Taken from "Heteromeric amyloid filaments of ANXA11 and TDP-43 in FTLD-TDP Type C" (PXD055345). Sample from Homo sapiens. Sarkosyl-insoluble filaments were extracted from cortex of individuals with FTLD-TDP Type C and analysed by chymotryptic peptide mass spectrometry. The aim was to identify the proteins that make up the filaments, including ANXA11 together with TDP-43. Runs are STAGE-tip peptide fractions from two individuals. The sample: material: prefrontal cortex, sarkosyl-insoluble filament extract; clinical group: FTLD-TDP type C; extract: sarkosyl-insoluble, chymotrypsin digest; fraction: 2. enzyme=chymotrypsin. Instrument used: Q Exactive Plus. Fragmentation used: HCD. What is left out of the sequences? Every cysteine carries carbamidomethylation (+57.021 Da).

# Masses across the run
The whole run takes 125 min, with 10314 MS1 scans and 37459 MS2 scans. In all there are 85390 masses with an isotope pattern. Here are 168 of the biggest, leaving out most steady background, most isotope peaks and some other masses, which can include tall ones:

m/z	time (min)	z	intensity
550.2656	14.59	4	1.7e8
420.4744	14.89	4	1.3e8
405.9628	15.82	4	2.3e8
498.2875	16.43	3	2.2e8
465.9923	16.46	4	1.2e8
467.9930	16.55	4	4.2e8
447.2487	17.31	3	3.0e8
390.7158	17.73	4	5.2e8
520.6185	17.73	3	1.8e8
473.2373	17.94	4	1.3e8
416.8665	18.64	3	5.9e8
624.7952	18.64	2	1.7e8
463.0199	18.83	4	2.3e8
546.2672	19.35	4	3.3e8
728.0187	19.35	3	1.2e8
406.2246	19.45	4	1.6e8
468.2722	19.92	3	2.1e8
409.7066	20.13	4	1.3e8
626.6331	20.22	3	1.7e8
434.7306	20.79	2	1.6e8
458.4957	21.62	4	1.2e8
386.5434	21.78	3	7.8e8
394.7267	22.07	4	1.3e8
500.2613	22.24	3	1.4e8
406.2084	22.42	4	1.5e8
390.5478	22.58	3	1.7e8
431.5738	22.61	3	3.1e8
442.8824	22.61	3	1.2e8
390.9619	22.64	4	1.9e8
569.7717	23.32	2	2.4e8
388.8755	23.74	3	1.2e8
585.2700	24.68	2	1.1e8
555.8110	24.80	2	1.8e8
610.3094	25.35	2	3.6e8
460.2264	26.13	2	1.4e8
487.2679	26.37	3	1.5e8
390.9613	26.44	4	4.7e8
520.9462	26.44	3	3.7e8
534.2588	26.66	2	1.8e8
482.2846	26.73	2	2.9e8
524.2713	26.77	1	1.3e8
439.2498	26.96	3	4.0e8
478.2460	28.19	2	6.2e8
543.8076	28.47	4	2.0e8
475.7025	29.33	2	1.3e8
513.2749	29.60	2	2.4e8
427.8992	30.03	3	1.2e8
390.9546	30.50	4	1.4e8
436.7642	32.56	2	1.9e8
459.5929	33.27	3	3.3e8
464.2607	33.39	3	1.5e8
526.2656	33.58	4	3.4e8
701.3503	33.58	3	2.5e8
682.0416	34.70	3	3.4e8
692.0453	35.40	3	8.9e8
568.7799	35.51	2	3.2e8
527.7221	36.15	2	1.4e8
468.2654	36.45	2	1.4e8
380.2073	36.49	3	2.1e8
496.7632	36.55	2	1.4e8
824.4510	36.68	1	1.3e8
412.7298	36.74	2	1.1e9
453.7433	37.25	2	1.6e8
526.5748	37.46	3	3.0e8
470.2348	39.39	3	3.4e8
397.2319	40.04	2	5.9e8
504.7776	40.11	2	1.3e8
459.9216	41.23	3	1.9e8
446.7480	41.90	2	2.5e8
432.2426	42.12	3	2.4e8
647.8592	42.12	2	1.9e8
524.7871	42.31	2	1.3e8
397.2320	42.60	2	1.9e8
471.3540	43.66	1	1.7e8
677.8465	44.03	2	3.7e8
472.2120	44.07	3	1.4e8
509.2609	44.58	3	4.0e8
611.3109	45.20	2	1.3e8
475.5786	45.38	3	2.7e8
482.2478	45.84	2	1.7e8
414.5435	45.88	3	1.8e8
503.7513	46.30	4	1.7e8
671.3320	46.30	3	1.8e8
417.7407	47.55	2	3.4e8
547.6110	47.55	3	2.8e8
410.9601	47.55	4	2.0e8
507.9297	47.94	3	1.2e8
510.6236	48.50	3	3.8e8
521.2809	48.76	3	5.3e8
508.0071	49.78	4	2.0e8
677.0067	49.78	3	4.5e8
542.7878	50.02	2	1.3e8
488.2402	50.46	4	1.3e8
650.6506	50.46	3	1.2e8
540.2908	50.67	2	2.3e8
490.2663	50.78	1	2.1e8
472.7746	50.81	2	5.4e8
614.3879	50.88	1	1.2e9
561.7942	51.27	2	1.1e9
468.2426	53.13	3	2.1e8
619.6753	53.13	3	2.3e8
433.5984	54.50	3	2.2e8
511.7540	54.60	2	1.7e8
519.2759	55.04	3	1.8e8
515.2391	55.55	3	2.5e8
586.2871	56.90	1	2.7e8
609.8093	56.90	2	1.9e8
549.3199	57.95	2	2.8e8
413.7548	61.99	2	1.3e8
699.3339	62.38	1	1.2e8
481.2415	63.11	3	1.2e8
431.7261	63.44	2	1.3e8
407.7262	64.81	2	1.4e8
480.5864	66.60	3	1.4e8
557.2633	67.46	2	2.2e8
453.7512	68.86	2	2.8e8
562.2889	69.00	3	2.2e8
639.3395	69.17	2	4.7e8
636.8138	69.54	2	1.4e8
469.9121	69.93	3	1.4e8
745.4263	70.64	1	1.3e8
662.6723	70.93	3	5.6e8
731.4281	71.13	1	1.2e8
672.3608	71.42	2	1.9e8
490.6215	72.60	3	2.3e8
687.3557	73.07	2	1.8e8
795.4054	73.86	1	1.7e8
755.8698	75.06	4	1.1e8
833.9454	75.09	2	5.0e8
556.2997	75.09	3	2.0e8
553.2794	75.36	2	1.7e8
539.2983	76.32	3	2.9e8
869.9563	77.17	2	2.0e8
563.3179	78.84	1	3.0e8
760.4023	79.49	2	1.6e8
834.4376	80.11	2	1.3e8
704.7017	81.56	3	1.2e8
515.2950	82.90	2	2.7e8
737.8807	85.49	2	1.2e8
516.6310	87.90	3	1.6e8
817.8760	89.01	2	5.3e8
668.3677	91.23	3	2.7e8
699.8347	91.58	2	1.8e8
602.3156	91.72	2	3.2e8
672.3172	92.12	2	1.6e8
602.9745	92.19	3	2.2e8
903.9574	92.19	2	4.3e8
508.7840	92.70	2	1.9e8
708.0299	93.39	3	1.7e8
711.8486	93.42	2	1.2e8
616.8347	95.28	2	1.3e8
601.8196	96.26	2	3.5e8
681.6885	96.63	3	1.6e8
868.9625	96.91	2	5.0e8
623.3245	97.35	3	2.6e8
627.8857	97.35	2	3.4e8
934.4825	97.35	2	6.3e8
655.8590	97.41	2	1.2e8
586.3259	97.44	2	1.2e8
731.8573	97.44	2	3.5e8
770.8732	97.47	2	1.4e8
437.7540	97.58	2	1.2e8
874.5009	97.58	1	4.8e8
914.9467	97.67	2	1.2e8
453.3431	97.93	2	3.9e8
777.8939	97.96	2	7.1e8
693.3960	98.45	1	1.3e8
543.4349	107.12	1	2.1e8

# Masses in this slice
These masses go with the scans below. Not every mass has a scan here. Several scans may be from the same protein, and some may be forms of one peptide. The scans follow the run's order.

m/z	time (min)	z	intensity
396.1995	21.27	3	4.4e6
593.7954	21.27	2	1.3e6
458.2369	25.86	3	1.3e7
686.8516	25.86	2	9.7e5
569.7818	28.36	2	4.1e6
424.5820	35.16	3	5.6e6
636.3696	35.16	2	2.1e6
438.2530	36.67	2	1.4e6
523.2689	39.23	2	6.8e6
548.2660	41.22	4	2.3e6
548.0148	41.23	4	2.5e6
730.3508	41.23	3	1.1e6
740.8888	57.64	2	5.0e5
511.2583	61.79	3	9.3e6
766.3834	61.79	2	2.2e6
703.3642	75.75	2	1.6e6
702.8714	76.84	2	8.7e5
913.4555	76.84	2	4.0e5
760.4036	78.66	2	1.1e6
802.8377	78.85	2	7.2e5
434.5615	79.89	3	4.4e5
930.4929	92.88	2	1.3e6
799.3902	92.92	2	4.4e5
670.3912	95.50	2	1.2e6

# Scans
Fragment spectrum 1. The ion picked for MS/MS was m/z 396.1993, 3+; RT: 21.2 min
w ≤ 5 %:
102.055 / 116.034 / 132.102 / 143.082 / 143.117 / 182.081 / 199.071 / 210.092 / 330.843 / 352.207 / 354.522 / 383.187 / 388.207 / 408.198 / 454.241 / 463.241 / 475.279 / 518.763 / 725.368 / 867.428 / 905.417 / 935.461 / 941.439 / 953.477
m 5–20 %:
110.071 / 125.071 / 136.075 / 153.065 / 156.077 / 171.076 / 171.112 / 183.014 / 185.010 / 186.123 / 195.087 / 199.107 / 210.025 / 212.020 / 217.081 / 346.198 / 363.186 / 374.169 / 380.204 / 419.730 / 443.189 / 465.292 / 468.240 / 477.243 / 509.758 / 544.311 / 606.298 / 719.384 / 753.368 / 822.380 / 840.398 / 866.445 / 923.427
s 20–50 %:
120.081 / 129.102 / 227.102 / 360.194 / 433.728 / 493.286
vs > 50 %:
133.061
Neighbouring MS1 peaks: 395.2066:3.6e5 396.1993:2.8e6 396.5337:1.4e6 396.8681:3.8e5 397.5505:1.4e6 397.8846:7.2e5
Ion assignments: y1 +N (133.061), b2 +IG (171.112), b5 +KGH (493.286), b7 +PE (719.384), b7++ (360.194), b8 +F (866.445), b8++ (433.728), b9 +S (953.477), b9++ (477.243), y1-NH3 (116.034), y2-NH3 (217.081), b5-H2O (475.279), b9-H2O (935.461), b9-H2O++ (468.240), b10-H2O++ (518.763), a2 (143.117), a5 (465.292), internal GK (186.123), internal GH (195.087), internal PE-CO (199.107), internal PE (227.102), internal PEF (374.169), internal GKGH (380.204), immonium E (102.055), immonium H (110.071), immonium F (120.081)
Top candidate: IGKGHPEFSTN, probability 99%
From: Ubiquitin carboxyl-terminal hydrolase 5 (USP5, P45974)

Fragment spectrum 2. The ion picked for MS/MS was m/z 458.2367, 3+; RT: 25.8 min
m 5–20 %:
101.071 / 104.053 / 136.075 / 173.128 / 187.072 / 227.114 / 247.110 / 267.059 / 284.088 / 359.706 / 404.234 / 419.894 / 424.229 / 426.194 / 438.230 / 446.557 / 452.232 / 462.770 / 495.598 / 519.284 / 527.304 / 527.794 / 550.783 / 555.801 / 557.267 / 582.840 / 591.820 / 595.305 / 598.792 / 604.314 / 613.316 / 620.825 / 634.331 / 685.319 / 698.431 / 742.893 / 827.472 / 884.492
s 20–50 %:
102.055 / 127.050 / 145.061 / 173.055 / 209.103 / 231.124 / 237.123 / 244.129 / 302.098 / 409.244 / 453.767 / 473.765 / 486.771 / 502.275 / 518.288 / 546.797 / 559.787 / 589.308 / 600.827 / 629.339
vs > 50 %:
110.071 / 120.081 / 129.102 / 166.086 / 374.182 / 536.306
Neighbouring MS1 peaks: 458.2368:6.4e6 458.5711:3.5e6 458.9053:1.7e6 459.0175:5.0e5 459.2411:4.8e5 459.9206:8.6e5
Ion assignments: y1 +F (166.086), y2 +A (237.123), y3 +H (374.182), y4 +K (502.275), y5 +S (589.308), y8++ +RQV (486.771), y9++ +V (536.306), y10++ +E (600.827), y11++ +G (629.339), y11+++ (419.894), b2 +DG (173.055), b3 +E (302.098), b5 +VR (557.267), b6 +Q (685.319), b11++ (604.314), y9-H2O++ (527.304), y9-NH3++ (527.794), y10-H2O++ (591.820), y11-NH3++ (620.825), b3-H2O (284.088), b10-H2O++ (559.787), b11-H2O++ (595.305), a2 (145.061), precursor-H2O+++ (452.232), internal GE (187.072), internal HA (209.103), internal SKHA (424.229), immonium Q (101.071), immonium E (102.055), immonium H (110.071), immonium F (120.081)
Top candidate: DGEVRQVSKHAF, probability 99%
From: Ubiquitin carboxyl-terminal hydrolase 5 (USP5, P45974)

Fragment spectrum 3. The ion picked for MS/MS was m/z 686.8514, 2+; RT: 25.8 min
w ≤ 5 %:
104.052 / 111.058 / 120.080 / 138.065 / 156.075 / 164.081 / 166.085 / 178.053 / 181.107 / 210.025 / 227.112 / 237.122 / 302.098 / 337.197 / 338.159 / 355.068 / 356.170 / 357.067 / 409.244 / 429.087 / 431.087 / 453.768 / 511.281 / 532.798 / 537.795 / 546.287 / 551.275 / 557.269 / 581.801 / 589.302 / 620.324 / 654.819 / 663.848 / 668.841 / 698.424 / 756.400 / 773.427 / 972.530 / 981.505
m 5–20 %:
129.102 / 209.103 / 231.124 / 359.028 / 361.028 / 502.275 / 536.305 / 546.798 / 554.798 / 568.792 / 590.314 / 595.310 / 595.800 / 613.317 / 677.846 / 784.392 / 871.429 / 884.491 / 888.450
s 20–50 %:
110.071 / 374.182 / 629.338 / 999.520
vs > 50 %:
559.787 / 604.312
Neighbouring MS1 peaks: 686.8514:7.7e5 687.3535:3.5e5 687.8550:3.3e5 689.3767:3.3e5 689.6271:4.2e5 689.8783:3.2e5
Same neutral mass as scan 2, in a different charge state and at about the same time. Shared peaks include that scan's b11++, y1, y2, y3, y4, y5, y9++ and y11++.
Ion assignments: y1 +F (166.085), y2 +A (237.122), y3 +H (374.182), y4 +K (502.275), y5 +S (589.302), y8 +RQV (972.530), y9++ +V (536.305), y11++ +GE (629.338), b3 +DGE (302.098), b5 +VR (557.269), b7 +QV (784.392), b8 +S (871.429), b9 +K (999.520), b10++ +H (568.792), b11++ +A (604.312), y3-H2O (356.170), y11-H2O++ (620.324), b9-H2O (981.505), b10-H2O++ (559.787), b11-H2O++ (595.310), b11-NH3++ (595.800), a7 (756.400), precursor-H2O++ (677.846), internal HA-CO (181.107), internal HA (209.103), internal KHA (337.197), immonium H (110.071), immonium F (120.080)
Top candidate: DGEVRQVSKHAF, probability 99%
From: Ubiquitin carboxyl-terminal hydrolase 5 (USP5, P45974)

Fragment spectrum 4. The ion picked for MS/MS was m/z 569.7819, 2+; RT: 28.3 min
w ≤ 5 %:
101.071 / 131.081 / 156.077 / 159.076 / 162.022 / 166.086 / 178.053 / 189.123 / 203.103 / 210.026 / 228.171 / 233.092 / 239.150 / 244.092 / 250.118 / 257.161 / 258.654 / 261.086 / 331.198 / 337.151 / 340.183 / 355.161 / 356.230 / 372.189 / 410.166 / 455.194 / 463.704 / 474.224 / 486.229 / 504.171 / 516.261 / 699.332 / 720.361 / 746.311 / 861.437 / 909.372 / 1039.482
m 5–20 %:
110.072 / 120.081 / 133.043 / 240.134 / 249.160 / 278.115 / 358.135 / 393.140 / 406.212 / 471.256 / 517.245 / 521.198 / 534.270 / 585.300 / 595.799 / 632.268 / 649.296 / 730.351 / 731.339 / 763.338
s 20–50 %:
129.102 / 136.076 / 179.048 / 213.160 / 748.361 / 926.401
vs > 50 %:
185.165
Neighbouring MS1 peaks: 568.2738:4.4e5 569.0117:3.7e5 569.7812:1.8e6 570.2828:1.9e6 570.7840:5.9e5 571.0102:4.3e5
Ion assignments: y1 +C (179.048), y2 +V (278.115), y3 +K (406.212), y4 +Q (534.270), y5 +D (649.296), y6 +N (763.338), y7 +Y (926.401), y7++ (463.704), y8 +I (1039.482), b2 +VI (213.160), b7 (861.437), y4-H2O (516.261), y4-NH3 (517.245), y5-NH3 (632.268), y6-NH3 (746.311), y7-NH3 (909.372), y7-NH3++ (455.194), a2 (185.165), internal KV (228.171), internal DQ (244.092), internal QK (257.161), internal QKV (356.230), internal NDQ (358.135), internal DQK (372.189), internal YND (393.140), internal DQKV (471.256), internal NDQK (486.229), internal YNDQ (521.198), immonium Q (101.071), immonium C(cam) (133.043), immonium Y (136.076)
Top candidate: VIYNDQKVC, probability 99%
From: Ubiquitin carboxyl-terminal hydrolase 5 (USP5, P45974)

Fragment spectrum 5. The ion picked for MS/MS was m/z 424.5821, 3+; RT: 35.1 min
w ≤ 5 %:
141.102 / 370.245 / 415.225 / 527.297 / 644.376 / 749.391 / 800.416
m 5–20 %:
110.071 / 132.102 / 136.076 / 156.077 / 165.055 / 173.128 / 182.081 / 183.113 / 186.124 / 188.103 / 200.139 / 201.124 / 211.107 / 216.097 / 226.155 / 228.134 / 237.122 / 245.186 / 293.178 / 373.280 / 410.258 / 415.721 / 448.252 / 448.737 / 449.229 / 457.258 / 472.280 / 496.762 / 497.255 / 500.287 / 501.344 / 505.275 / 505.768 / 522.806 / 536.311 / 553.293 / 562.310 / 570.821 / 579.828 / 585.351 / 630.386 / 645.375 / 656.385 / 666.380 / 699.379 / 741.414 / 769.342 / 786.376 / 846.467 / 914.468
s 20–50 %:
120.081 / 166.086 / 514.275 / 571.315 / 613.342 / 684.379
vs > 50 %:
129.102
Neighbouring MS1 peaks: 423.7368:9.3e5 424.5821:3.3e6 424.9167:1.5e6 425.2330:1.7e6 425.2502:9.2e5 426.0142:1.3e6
Ion assignments: y1 +L (132.102), y2 +L (245.186), y3 +K (373.280), y5 +GA (501.344), y6 +E (630.386), y9++ +GKQ (472.280), y10++ +T (522.806), y11++ +N (579.828), b2 +IN (228.134), b10++ (514.275), b11++ +L (570.821), y7-NH3 (741.414), y11-NH3++ (571.315), b2-NH3 (211.107), b10-H2O++ (505.275), b10-NH3++ (505.768), b11-NH3++ (562.310), a2 (200.139), internal GAKL (370.245)
Top candidate: INTGKQEGAKLL, probability 99%
From: Aldehyde dehydrogenase, mitochondrial (ALDH2, P05091)

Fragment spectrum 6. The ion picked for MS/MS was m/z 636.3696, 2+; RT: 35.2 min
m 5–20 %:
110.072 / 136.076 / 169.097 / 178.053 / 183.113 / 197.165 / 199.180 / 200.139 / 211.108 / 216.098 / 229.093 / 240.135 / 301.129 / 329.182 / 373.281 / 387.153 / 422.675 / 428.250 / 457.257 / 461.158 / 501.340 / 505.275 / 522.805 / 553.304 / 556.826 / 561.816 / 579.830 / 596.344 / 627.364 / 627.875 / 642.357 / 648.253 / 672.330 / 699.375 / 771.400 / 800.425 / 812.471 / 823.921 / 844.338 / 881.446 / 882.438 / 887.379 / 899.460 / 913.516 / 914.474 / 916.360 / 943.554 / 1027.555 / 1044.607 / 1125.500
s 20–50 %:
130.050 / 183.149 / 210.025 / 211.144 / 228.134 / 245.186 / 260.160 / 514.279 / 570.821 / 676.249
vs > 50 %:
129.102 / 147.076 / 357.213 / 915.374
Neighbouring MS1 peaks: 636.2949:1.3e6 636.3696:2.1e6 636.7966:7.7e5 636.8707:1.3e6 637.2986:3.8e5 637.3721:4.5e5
Same neutral mass as scan 5, at another charge and at about the same time. Shared peaks include that scan's b2, b10++, b11++, y2, y3, y5, y10++ and y11++.
Ion assignments: y2 +LL (245.186), y3 +K (373.281), y5 +GA (501.340), y9 (943.554), y10 +T (1044.607), y10++ (522.805), y11++ +N (579.830), b2 +IN (228.134), b3 +T (329.182), b6 +GKQ (642.357), b7 +E (771.400), b9 +GA (899.460), b10 +K (1027.555), b10++ (514.279), b11++ +L (570.821), b2-NH3 (211.108), b9-H2O (881.446), b9-NH3 (882.438), b10-H2O++ (505.275), b11-H2O++ (561.816), a2 (200.139), precursor-H2O++ (627.364)
Top candidate: INTGKQEGAKLL, probability 99%
From: Aldehyde dehydrogenase, mitochondrial (ALDH2, P05091)

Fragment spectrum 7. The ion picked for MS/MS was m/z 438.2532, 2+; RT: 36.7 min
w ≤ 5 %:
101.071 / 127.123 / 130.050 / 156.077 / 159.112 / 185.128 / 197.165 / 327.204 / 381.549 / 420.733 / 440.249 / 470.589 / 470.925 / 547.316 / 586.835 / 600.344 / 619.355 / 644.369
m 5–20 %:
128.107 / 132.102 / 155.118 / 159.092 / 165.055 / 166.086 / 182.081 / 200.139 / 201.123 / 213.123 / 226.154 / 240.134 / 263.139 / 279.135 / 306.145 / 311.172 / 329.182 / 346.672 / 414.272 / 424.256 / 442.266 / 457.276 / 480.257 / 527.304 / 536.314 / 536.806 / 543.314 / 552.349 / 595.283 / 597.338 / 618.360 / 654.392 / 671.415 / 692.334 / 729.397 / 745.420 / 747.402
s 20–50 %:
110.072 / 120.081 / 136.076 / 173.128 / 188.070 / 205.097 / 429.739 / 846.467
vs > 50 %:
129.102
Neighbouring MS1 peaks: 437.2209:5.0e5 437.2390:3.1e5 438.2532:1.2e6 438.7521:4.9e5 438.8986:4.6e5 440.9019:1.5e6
Ion assignments: y1 +W (205.097), y2 +T (306.145), y5 +AKL (618.360), y6 +E (747.402), b3 +KEA (329.182), b4 +K (457.276), b6 +LT (671.415), y5-H2O (600.344), y6-H2O (729.397), b2-H2O (240.134), b3-H2O (311.172), b4-NH3 (440.249), b5-H2O (552.349), b6-H2O++ (327.204), precursor-NH3++ (429.739), internal AKLT (414.272), internal EAKL (442.266), immonium W (159.092)
Top candidate: KEAKLTW, probability 99%
From: Man(5)GlcNAc(2)-PP-dolichol translocation protein RFT1 (RFT1, Q96AA3)

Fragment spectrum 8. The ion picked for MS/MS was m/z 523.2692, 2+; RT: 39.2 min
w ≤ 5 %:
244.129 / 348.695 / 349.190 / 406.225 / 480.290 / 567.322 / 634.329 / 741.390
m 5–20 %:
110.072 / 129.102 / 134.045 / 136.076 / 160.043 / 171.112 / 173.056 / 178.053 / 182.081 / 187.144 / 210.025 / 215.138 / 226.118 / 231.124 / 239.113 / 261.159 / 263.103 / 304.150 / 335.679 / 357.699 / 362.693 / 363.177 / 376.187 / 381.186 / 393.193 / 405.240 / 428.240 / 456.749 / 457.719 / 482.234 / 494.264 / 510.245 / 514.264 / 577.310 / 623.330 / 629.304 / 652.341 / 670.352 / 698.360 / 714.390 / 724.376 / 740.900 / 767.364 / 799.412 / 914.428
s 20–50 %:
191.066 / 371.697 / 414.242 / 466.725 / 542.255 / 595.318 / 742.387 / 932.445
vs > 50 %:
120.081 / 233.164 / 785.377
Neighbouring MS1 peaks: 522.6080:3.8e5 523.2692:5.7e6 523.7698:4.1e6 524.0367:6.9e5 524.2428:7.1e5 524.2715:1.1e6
Ion assignments: y1 +D (134.045), y2 +G (191.066), y3 +L (304.150), y5 +HT (542.255), y6 +K (670.352), y6++ (335.679), y7 +D (785.377), y7++ (393.193), y8 +F (932.445), y8++ (466.725), b2 +LF (261.159), b3 +D (376.187), b6 +KHT (742.387), b6++ (371.697), b7++ +L (428.240), b8++ +G (456.749), y2-H2O (173.056), y6-H2O (652.341), y7-H2O (767.364), y8-H2O (914.428), y8-H2O++ (457.719), b4-NH3++ (244.129), b5-H2O (623.330), b6-H2O (724.376), b6-H2O++ (362.693), a2 (233.164), a6 (714.390), precursor-H2O++ (514.264), internal LG (171.112), internal TL-CO (187.144), internal TL (215.138), internal HT (239.113), internal FD (263.103), internal DKH (381.186), internal KHTL (480.290), internal DKHT (482.234), immonium H (110.072), immonium F (120.081)
Top candidate: LFDKHTLGD, probability 90%

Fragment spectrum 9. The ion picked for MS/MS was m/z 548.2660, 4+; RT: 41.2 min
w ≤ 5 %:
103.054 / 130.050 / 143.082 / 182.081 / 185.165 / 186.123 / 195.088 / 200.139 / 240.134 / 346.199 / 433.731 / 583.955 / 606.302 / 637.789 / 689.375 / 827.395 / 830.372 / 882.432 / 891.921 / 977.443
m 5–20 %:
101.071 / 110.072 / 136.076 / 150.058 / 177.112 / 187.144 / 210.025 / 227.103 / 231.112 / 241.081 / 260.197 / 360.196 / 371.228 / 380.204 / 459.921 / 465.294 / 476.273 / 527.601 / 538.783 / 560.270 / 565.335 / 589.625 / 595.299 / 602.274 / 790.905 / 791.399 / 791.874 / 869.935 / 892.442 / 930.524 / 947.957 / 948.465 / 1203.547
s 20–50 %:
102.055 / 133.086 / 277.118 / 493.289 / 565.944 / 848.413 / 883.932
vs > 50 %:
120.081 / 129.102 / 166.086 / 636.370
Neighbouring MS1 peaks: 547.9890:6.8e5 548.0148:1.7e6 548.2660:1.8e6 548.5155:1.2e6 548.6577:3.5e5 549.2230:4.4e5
Ion assignments: y1 +F (166.086), b5 (493.289), b7++ +PE (360.196), b8++ +F (433.731), b14++ (790.905), b14+++ (527.601), b15++ +D (848.413), b15+++ (565.944), b16++ +A (883.932), b16+++ (589.625), b17++ +Q (947.957), y2-H2O (277.118), a5 (465.294), internal GK (186.123), internal GH (195.088), internal PE (227.103), internal GKGH (380.204), immonium Q (101.071), immonium E (102.055), immonium H (110.072), immonium F (120.081), b17++ M+1 (948.465)
Top candidate: IGKGHPEFSTNRQQDAQEF with an M+1 precursor, probability 90%
From: Ubiquitin carboxyl-terminal hydrolase 5 (USP5, P45974)

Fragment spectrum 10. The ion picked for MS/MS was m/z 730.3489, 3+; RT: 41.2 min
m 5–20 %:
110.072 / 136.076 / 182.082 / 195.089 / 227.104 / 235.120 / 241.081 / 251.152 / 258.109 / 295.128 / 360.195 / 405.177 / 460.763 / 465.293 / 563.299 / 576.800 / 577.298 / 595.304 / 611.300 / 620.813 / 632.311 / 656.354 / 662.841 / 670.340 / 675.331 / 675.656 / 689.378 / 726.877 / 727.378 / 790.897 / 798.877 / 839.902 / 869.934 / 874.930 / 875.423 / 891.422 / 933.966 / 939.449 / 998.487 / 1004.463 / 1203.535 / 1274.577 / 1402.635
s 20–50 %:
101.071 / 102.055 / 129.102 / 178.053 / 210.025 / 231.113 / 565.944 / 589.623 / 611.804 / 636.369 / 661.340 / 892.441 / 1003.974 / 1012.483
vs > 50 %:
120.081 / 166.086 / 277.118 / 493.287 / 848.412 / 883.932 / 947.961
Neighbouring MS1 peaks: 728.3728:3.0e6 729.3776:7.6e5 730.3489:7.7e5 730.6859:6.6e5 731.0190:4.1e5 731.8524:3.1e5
Ion assignments: y1 +F (166.086), y2 +E (295.128), b5 (493.287), b7++ +PE (360.195), b12++ (662.841), b13++ +Q (726.877), b14++ +Q (790.897), b15++ +D (848.412), b16++ +A (883.932), b17++ +Q (947.961), b18++ +E (1012.483), y2-H2O (277.118), y3-H2O (405.177), b15-NH3++ (839.902), b16-H2O++ (874.930), b16-NH3++ (875.423), b17-NH3++ (939.449), b18-NH3++ (1003.974), a5 (465.293), internal GH (195.089), internal PE (227.104), internal HP (235.120), internal QE (258.109), immonium Q (101.071), immonium E (102.055), immonium H (110.072), immonium F (120.081), b13++ M+1 (727.378)
Top candidate: IGKGHPEFSTNRQQDAQEF, probability 99%
From: Ubiquitin carboxyl-terminal hydrolase 5 (USP5, P45974)

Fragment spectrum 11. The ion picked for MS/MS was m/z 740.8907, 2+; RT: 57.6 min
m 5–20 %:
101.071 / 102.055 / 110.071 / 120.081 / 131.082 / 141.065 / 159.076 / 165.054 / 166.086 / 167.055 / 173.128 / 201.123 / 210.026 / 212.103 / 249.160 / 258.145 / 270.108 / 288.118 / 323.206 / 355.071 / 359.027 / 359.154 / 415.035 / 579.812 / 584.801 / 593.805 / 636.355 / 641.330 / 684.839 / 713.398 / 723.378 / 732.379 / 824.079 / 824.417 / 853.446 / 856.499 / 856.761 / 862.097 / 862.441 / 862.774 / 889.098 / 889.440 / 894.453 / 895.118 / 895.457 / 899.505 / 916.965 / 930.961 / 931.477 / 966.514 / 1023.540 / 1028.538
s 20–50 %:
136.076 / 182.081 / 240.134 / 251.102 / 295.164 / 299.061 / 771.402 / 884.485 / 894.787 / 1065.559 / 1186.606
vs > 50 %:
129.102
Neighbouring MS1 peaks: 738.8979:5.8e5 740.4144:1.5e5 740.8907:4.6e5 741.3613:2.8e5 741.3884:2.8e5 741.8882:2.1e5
Ion assignments: y1 +Y (182.081), y2 +I (295.164), y9 (1065.559), b2 +AS (159.076), b3 +E (288.118), b8 (853.446), b9 +L (966.514), b10 +G (1023.540), b11 +Y (1186.606), b11++ (593.805), b2-H2O (141.065), b3-H2O (270.108), b11-H2O++ (584.801), a2 (131.082), precursor-NH3++ (732.379), internal KPP (323.206), immonium E (102.055), immonium Y (136.076)
Top candidate: ASEKPPKDLGYIY, probability 99%
From: Ubiquitin carboxyl-terminal hydrolase 5 (USP5, P45974)

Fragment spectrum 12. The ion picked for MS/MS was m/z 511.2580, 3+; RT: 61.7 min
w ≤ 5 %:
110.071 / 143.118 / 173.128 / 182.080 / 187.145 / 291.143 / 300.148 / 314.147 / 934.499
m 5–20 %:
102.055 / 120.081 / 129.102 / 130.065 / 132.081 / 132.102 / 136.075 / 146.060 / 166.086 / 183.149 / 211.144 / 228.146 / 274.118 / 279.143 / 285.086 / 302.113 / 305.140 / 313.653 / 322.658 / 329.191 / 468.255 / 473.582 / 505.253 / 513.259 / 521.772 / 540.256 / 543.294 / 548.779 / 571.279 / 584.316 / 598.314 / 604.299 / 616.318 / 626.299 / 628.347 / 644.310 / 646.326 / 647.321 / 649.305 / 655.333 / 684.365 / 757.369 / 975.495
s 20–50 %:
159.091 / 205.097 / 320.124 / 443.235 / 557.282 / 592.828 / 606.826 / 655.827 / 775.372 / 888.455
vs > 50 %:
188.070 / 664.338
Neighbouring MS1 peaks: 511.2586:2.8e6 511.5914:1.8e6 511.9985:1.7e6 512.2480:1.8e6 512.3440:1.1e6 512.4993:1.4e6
Ion assignments: y1 +W (205.097), y2 +D (320.124), y5 +RAV (646.326), y6 +E (775.372), y7 +L (888.455), y8 +S (975.495), b2 +RA (228.146), b3 +T (329.191), b4 +N (443.235), b5 +N (557.282), b5++ (279.143), b6 +S (644.310), b6++ (322.658), b9++ +LER (521.772), b11++ +AV (606.826), b12++ +D (664.338), y2-H2O (302.113), y6-H2O (757.369), b5-NH3 (540.256), b6-H2O (626.299), b6-H2O++ (313.653), b6-NH3++ (314.147), b9-NH3++ (513.259), b10-NH3++ (548.779), b11-NH3++ (598.314), b12-H2O++ (655.333), b12-NH3++ (655.827), a6 (616.318), precursor-H2O+++ (505.253), immonium E (102.055), immonium W (159.091)
Top candidate: RATNNSLERAVDW, probability 99%
From: Ubiquitin carboxyl-terminal hydrolase 5 (USP5, P45974)

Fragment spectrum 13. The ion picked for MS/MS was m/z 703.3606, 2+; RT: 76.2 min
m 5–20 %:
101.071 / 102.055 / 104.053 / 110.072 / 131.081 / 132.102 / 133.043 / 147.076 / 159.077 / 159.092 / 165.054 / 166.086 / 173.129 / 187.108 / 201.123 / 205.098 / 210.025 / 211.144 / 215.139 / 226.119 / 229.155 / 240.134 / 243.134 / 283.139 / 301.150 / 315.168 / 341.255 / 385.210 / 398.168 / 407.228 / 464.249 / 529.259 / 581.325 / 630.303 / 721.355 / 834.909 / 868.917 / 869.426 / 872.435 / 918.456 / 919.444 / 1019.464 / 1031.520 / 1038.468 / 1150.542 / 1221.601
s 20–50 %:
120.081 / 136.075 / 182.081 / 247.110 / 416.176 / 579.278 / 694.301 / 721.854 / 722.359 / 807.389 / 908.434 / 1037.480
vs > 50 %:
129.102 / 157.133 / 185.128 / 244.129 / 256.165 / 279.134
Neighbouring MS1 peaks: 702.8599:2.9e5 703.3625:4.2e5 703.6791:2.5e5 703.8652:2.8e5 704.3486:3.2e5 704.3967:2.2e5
Ion assignments: y1 +Y (182.081), y2 +P (279.134), y3 +K (407.228), y4 +G (464.249), y5 +N[Deamidated] (579.278), y6 +D (694.301), y7 +L (807.389), y8 +T (908.434), y9 +E (1037.480), y11 +AL (1221.601), b2 +LA (185.128), b3 +A (256.165), y9-H2O (1019.464), b6-H2O (581.325), a2 (157.133), internal TL (215.139), internal LE (243.134), internal N[Deamidated]GK (301.150), internal AALE (385.210), internal DN[Deamidated]GK (416.176), immonium E (102.055), immonium Y (136.075)
Top candidate: LAALETLDN[Deamidated]GKPY, probability 99%
From: Aldehyde dehydrogenase, mitochondrial (ALDH2, P05091)

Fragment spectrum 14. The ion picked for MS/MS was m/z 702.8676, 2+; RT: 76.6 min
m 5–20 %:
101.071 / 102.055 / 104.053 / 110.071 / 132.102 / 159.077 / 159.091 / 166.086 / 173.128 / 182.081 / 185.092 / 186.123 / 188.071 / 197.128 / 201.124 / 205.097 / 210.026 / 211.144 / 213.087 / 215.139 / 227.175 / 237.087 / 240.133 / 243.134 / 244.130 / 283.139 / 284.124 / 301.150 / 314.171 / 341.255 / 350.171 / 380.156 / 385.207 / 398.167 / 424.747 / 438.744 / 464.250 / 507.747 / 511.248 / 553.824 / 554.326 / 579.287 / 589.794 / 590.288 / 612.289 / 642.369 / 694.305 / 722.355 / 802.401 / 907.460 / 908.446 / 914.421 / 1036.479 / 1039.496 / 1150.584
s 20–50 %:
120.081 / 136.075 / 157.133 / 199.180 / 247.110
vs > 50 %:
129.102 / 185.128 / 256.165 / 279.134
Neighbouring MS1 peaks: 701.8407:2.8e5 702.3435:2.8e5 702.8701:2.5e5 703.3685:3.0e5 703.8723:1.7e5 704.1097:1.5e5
Compared with scan 13, this peptide measures about 0.99 Da lighter. Recurring here: that scan's b2, b3, y1, y2 and y4.
Ion assignments: y1 +Y (182.081), y2 +P (279.134), y4 +GK (464.250), b2 +LA (185.128), b3 +A (256.165), a2 (157.133), internal ALE (314.171), internal AALE (385.207), immonium E (102.055), immonium Y (136.075)
Top candidate: LAALETLDNGKPY, probability 90%
From: Aldehyde dehydrogenase, mitochondrial (ALDH2, P05091)

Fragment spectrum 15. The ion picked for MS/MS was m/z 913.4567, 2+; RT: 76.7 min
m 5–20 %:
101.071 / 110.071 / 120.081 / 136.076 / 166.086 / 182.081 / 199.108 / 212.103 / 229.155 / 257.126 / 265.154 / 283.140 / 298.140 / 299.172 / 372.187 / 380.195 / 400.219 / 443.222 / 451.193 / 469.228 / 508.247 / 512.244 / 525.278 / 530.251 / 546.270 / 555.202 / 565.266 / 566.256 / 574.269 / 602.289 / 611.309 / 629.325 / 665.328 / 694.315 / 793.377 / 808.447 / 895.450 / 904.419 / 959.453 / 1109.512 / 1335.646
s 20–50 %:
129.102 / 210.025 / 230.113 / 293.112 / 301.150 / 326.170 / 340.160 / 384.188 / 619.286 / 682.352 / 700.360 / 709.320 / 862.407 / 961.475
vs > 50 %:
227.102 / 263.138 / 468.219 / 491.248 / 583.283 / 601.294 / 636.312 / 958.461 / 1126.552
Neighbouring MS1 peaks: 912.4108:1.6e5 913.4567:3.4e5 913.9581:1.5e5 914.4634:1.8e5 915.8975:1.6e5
Ion assignments: y1 +F (166.086), y2 +V (265.154), y4 +PE (491.248), y8 (958.461), y10 +PA (1126.552), b3 +SAA (230.113), b4 +A (301.150), b6 +TQ (530.251), b7 +A (601.294), b8 +V (700.360), y10-NH3 (1109.512), b3-H2O (212.103), b4-H2O (283.140), b5-H2O (384.188), b6-H2O (512.244), b7-H2O (583.283), b8-H2O (682.352), internal QAV (299.172), internal PEV (326.170), internal PNQ (340.160), internal AATQ (372.187), internal PAPN (380.195), internal TQAV (400.219), internal PNQQ (468.219), internal PAPNQ (508.247), internal PAPNQQ (636.312), internal PNQQPE (694.315), immonium Q (101.071), immonium F (120.081)
Top candidate: SAAATQAVPAPNQQPEVF, probability 99%
From: Aldehyde dehydrogenase, mitochondrial (ALDH2, P05091)

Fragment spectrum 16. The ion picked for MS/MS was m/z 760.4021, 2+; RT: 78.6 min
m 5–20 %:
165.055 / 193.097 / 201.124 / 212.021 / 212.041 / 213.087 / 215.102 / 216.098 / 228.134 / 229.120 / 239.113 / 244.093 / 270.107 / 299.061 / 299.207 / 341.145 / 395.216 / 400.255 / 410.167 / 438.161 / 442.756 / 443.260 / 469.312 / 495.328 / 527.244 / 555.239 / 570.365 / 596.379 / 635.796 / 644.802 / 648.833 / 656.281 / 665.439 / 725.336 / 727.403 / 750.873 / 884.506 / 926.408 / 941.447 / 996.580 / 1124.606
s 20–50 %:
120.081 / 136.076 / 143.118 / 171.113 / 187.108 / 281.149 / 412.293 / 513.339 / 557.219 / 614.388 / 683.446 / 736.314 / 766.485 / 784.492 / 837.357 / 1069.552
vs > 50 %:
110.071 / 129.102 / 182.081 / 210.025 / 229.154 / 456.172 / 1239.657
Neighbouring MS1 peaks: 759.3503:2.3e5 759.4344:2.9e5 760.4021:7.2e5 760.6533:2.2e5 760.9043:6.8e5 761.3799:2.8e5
Ion assignments: y1 +Y (182.081), y2 +V (281.149), y7 (736.314), y8 +T (837.357), b2 +AV (171.113), b3 +K (299.207), b4 +L (412.293), b5 +G (469.312), b6 +T (570.365), b7 +I (683.446), b8 +T (784.492), b10 +PD (996.580), b13 +GAD (1239.657), b7-H2O (665.439), b8-H2O (766.485), a2 (143.118), internal DGA (244.093), internal PDG (270.107), internal PDGA (341.145), internal KLGT (400.255), internal PDGAD (456.172), internal PDGADV (555.239), immonium Y (136.076)
Top candidate: AVKLGTITPDGADVY, probability 99%
From: Ubiquitin carboxyl-terminal hydrolase 5 (USP5, P45974) (or a close relative)

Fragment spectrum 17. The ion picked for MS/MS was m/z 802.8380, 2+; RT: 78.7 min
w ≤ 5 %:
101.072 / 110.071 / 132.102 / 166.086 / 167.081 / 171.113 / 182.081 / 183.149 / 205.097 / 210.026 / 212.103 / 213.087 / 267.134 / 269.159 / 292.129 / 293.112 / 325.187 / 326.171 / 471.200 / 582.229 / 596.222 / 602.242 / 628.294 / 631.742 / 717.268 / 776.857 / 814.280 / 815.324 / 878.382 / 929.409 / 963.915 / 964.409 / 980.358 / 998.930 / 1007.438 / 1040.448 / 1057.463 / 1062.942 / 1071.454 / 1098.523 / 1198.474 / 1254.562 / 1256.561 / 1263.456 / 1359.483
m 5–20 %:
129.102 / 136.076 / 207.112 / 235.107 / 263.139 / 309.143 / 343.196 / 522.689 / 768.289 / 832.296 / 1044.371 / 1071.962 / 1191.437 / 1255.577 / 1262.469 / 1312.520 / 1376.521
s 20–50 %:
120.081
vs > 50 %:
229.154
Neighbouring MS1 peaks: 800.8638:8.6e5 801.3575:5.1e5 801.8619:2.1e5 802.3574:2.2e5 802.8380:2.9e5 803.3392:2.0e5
Ion assignments: y1 +L (132.102), y2 +P (229.154), y3 +N (343.196), b4 (471.200), b5 +M (602.242), b6 +D (717.268), b7 +D (832.296), b9 +PD (1044.371), b9++ (522.689), b10 +F (1191.437), b10++ (596.222), b11 +A (1262.469), b11++ (631.742), b12 +N (1376.521), y3-H2O (325.187), y3-NH3 (326.171), b7-H2O (814.280), b11-CH4SO (1198.474), b12-CH4SO (1312.520), b12-NH3 (1359.483), internal NP (212.103), internal DP (213.087), immonium H (110.071), immonium F (120.081)
Top candidate: VM[Oxidation]SHMDDPDFANPL, probability 90%; VMSHM[Oxidation]DDPDFANPL, probability 10%
These differ only in where the modification sits.
From: Ubiquitin carboxyl-terminal hydrolase 5 (USP5, P45974)

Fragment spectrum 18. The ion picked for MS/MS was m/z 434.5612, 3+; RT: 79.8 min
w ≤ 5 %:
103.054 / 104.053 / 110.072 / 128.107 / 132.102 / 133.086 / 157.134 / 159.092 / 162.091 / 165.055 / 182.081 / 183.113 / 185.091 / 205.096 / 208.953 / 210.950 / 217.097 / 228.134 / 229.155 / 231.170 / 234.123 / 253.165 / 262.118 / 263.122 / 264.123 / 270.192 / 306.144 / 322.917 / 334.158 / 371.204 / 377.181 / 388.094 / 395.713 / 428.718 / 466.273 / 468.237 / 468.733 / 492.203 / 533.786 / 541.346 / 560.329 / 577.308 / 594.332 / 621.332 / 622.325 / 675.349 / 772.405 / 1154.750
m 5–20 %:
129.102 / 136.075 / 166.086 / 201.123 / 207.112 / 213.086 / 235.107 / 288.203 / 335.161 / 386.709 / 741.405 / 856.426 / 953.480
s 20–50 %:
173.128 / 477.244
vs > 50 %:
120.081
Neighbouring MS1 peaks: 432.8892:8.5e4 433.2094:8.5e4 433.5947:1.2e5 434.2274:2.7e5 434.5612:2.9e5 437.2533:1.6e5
Ion assignments: y1 +Y (182.081), y3 +RK (466.273), y4 +Q (594.332), y5 +F (741.405), y5++ (371.204), y6 +D (856.426), y6++ (428.718), y7 +P (953.480), y7++ (477.244), y8++ +I (533.786), y9++ +S (577.308), b2 +FS (235.107), y7-H2O++ (468.237), y7-NH3++ (468.733), b2-H2O (217.097), a2 (207.112), internal SI-CO (173.128), internal SI-H2O (183.113), internal PD-CO (185.091), internal SI (201.123), internal PD (213.086), internal FQRK (560.329), internal PDFQRK (772.405), immonium F (120.081), immonium Y (136.075)
Top candidate: FSIPDFQRKY with an M+1 precursor, probability 99%
From: Ubiquitin carboxyl-terminal hydrolase 5 (USP5, P45974)

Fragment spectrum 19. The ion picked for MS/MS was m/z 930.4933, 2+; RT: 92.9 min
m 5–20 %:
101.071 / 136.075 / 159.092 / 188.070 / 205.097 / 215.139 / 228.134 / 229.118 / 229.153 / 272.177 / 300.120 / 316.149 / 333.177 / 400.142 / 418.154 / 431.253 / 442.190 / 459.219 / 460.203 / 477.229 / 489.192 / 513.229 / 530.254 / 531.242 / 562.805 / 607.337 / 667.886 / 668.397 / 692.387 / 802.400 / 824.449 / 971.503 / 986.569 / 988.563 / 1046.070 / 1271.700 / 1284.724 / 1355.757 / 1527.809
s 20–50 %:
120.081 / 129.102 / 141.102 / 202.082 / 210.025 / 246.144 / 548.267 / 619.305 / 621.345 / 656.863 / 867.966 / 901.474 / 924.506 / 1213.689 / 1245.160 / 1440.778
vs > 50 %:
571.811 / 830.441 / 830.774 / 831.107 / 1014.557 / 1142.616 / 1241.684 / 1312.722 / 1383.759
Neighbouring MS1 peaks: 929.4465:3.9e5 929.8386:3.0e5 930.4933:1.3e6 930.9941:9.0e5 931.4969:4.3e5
Ion assignments: y2 +NL (246.144), y3 +S (333.177), y5 +GS (477.229), y6 +A (548.267), y7 +A (619.305), y13 (1271.700), b8 (802.400), b9 +V (901.474), b10 +I (1014.557), b11 +Q (1142.616), b11++ (571.811), b12 +V (1241.684), b12++ (621.345), b13 +A (1312.722), b13++ (656.863), b14 +A (1383.759), b14++ (692.387), b15 +G (1440.778), b16 +S (1527.809), y2-H2O (228.134), y2-NH3 (229.118), y3-NH3 (316.149), y5-H2O (459.219), y5-NH3 (460.203), y6-H2O (530.254), y6-NH3 (531.242), b11-H2O++ (562.805), a10 (986.569), a12 (1213.689), a13 (1284.724), a14 (1355.757), internal SN (202.082), immonium Q (101.071)
Top candidate: TGSTEIGRVIQVAAGSSNL, probability 99%
From: Aldehyde dehydrogenase, mitochondrial (ALDH2, P05091)

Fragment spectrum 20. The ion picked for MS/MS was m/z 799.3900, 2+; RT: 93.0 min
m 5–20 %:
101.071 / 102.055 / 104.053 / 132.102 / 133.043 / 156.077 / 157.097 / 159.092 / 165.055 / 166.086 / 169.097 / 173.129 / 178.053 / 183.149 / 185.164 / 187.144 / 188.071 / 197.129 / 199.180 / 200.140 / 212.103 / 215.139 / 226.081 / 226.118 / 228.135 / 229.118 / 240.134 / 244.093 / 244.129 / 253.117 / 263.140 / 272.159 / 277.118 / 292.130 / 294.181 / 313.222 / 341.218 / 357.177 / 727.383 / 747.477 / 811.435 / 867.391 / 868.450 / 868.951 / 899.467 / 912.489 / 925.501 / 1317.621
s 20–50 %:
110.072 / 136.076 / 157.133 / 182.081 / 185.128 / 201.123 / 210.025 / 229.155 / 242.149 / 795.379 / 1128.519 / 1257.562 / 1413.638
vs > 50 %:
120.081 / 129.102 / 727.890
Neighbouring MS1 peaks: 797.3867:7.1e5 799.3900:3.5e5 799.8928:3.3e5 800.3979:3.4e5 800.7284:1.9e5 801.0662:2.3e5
Ion assignments: y1 +F (166.086), y2 +K (294.181), y10 (1128.519), y11 +E (1257.562), b2 +AI (185.128), b3 +G (242.149), b4 +V (341.218), a2 (157.133), a4 (313.222), internal EGG-H2O (226.081), internal EGG (244.093), immonium E (102.055), immonium F (120.081)
Top candidate: AIGVEGGFDLSEEKF, probability 90%
From: Ubiquitin carboxyl-terminal hydrolase 5 (USP5, P45974)

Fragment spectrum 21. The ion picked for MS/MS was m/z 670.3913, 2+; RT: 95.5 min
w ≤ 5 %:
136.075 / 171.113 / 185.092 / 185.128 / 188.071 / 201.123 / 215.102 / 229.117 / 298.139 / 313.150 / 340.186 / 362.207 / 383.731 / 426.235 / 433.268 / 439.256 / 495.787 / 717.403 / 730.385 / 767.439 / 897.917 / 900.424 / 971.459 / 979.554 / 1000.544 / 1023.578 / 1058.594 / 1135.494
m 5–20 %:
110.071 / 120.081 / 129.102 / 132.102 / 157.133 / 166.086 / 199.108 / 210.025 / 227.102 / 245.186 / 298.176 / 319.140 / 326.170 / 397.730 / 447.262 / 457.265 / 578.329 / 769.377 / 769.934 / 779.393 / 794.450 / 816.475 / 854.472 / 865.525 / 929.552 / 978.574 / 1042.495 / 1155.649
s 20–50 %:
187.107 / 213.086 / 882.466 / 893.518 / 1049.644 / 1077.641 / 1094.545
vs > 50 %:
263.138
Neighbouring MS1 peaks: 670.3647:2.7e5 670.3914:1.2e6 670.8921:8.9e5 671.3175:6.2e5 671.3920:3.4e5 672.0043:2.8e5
Ion assignments: y1 +F (166.086), y2 +P (263.138), y3 +V (362.207), y6 +RAQ (717.403), y7 +V (816.475), y8 +L (929.552), y9 +E (1058.594), y10 +P (1155.649), y10++ (578.329), b2 +AL (185.128), b9 (978.574), b10 +V (1077.641), a2 (157.133), a10 (1049.644), internal LPE (340.186), internal PELV (439.256), immonium F (120.081)
Top candidate: ALPELVRAQVPF, probability 99%
From: Ubiquitin carboxyl-terminal hydrolase 5 (USP5, P45974)

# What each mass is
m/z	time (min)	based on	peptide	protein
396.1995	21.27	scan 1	IGKGHPEFSTN	USP5
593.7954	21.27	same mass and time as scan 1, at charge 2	IGKGHPEFSTN	USP5
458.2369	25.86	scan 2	DGEVRQVSKHAF	USP5
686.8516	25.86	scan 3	DGEVRQVSKHAF	USP5
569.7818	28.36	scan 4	VIYNDQKVC	USP5
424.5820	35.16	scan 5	INTGKQEGAKLL	ALDH2
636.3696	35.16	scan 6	INTGKQEGAKLL	ALDH2
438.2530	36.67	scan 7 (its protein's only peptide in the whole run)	KEAKLTW	RFT1 (rests on one peptide)
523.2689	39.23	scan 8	LFDKHTLGD	-
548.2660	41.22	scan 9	IGKGHPEFSTNRQQDAQEF with an M+1 precursor	USP5
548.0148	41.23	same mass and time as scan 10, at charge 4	IGKGHPEFSTNRQQDAQEF	USP5
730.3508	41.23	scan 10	IGKGHPEFSTNRQQDAQEF	USP5
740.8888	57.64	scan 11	ASEKPPKDLGYIY	USP5
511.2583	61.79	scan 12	RATNNSLERAVDW	USP5
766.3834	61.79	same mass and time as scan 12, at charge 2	RATNNSLERAVDW	USP5
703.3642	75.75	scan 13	LAALETLDN[Deamidated]GKPY	ALDH2
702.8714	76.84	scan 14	LAALETLDNGKPY	ALDH2
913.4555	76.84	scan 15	SAAATQAVPAPNQQPEVF	ALDH2
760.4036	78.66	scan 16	AVKLGTITPDGADVY	USP5 (or a close relative)
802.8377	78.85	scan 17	VM[Oxidation]SHMDDPDFANPL (site uncertain)	USP5
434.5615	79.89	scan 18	FSIPDFQRKY with an M+1 precursor	USP5
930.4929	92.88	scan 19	TGSTEIGRVIQVAAGSSNL	ALDH2
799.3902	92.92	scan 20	AIGVEGGFDLSEEKF	USP5
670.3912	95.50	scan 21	ALPELVRAQVPF	USP5

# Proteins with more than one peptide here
- Scans 1, 2, 3, 4, 9, 10, 11, 12, 16, 17, 18, 20 and 21: 11 peptides of Ubiquitin carboxyl-terminal hydrolase 5 (USP5, P45974). These scans cover residues 100-114, 170-181, 245-259, 345-354, 421-439, 518-529, 692-705, 746-758 and 830-851 of its 858 residues. 1 of the peptides could also come from a close relative.
- Scans 5, 6, 13, 14, 15 and 19: 4 peptides of Aldehyde dehydrogenase, mitochondrial (ALDH2, P05091). These scans cover residues 18-35, 119-131, 261-279 and 374-385 of its 517 residues.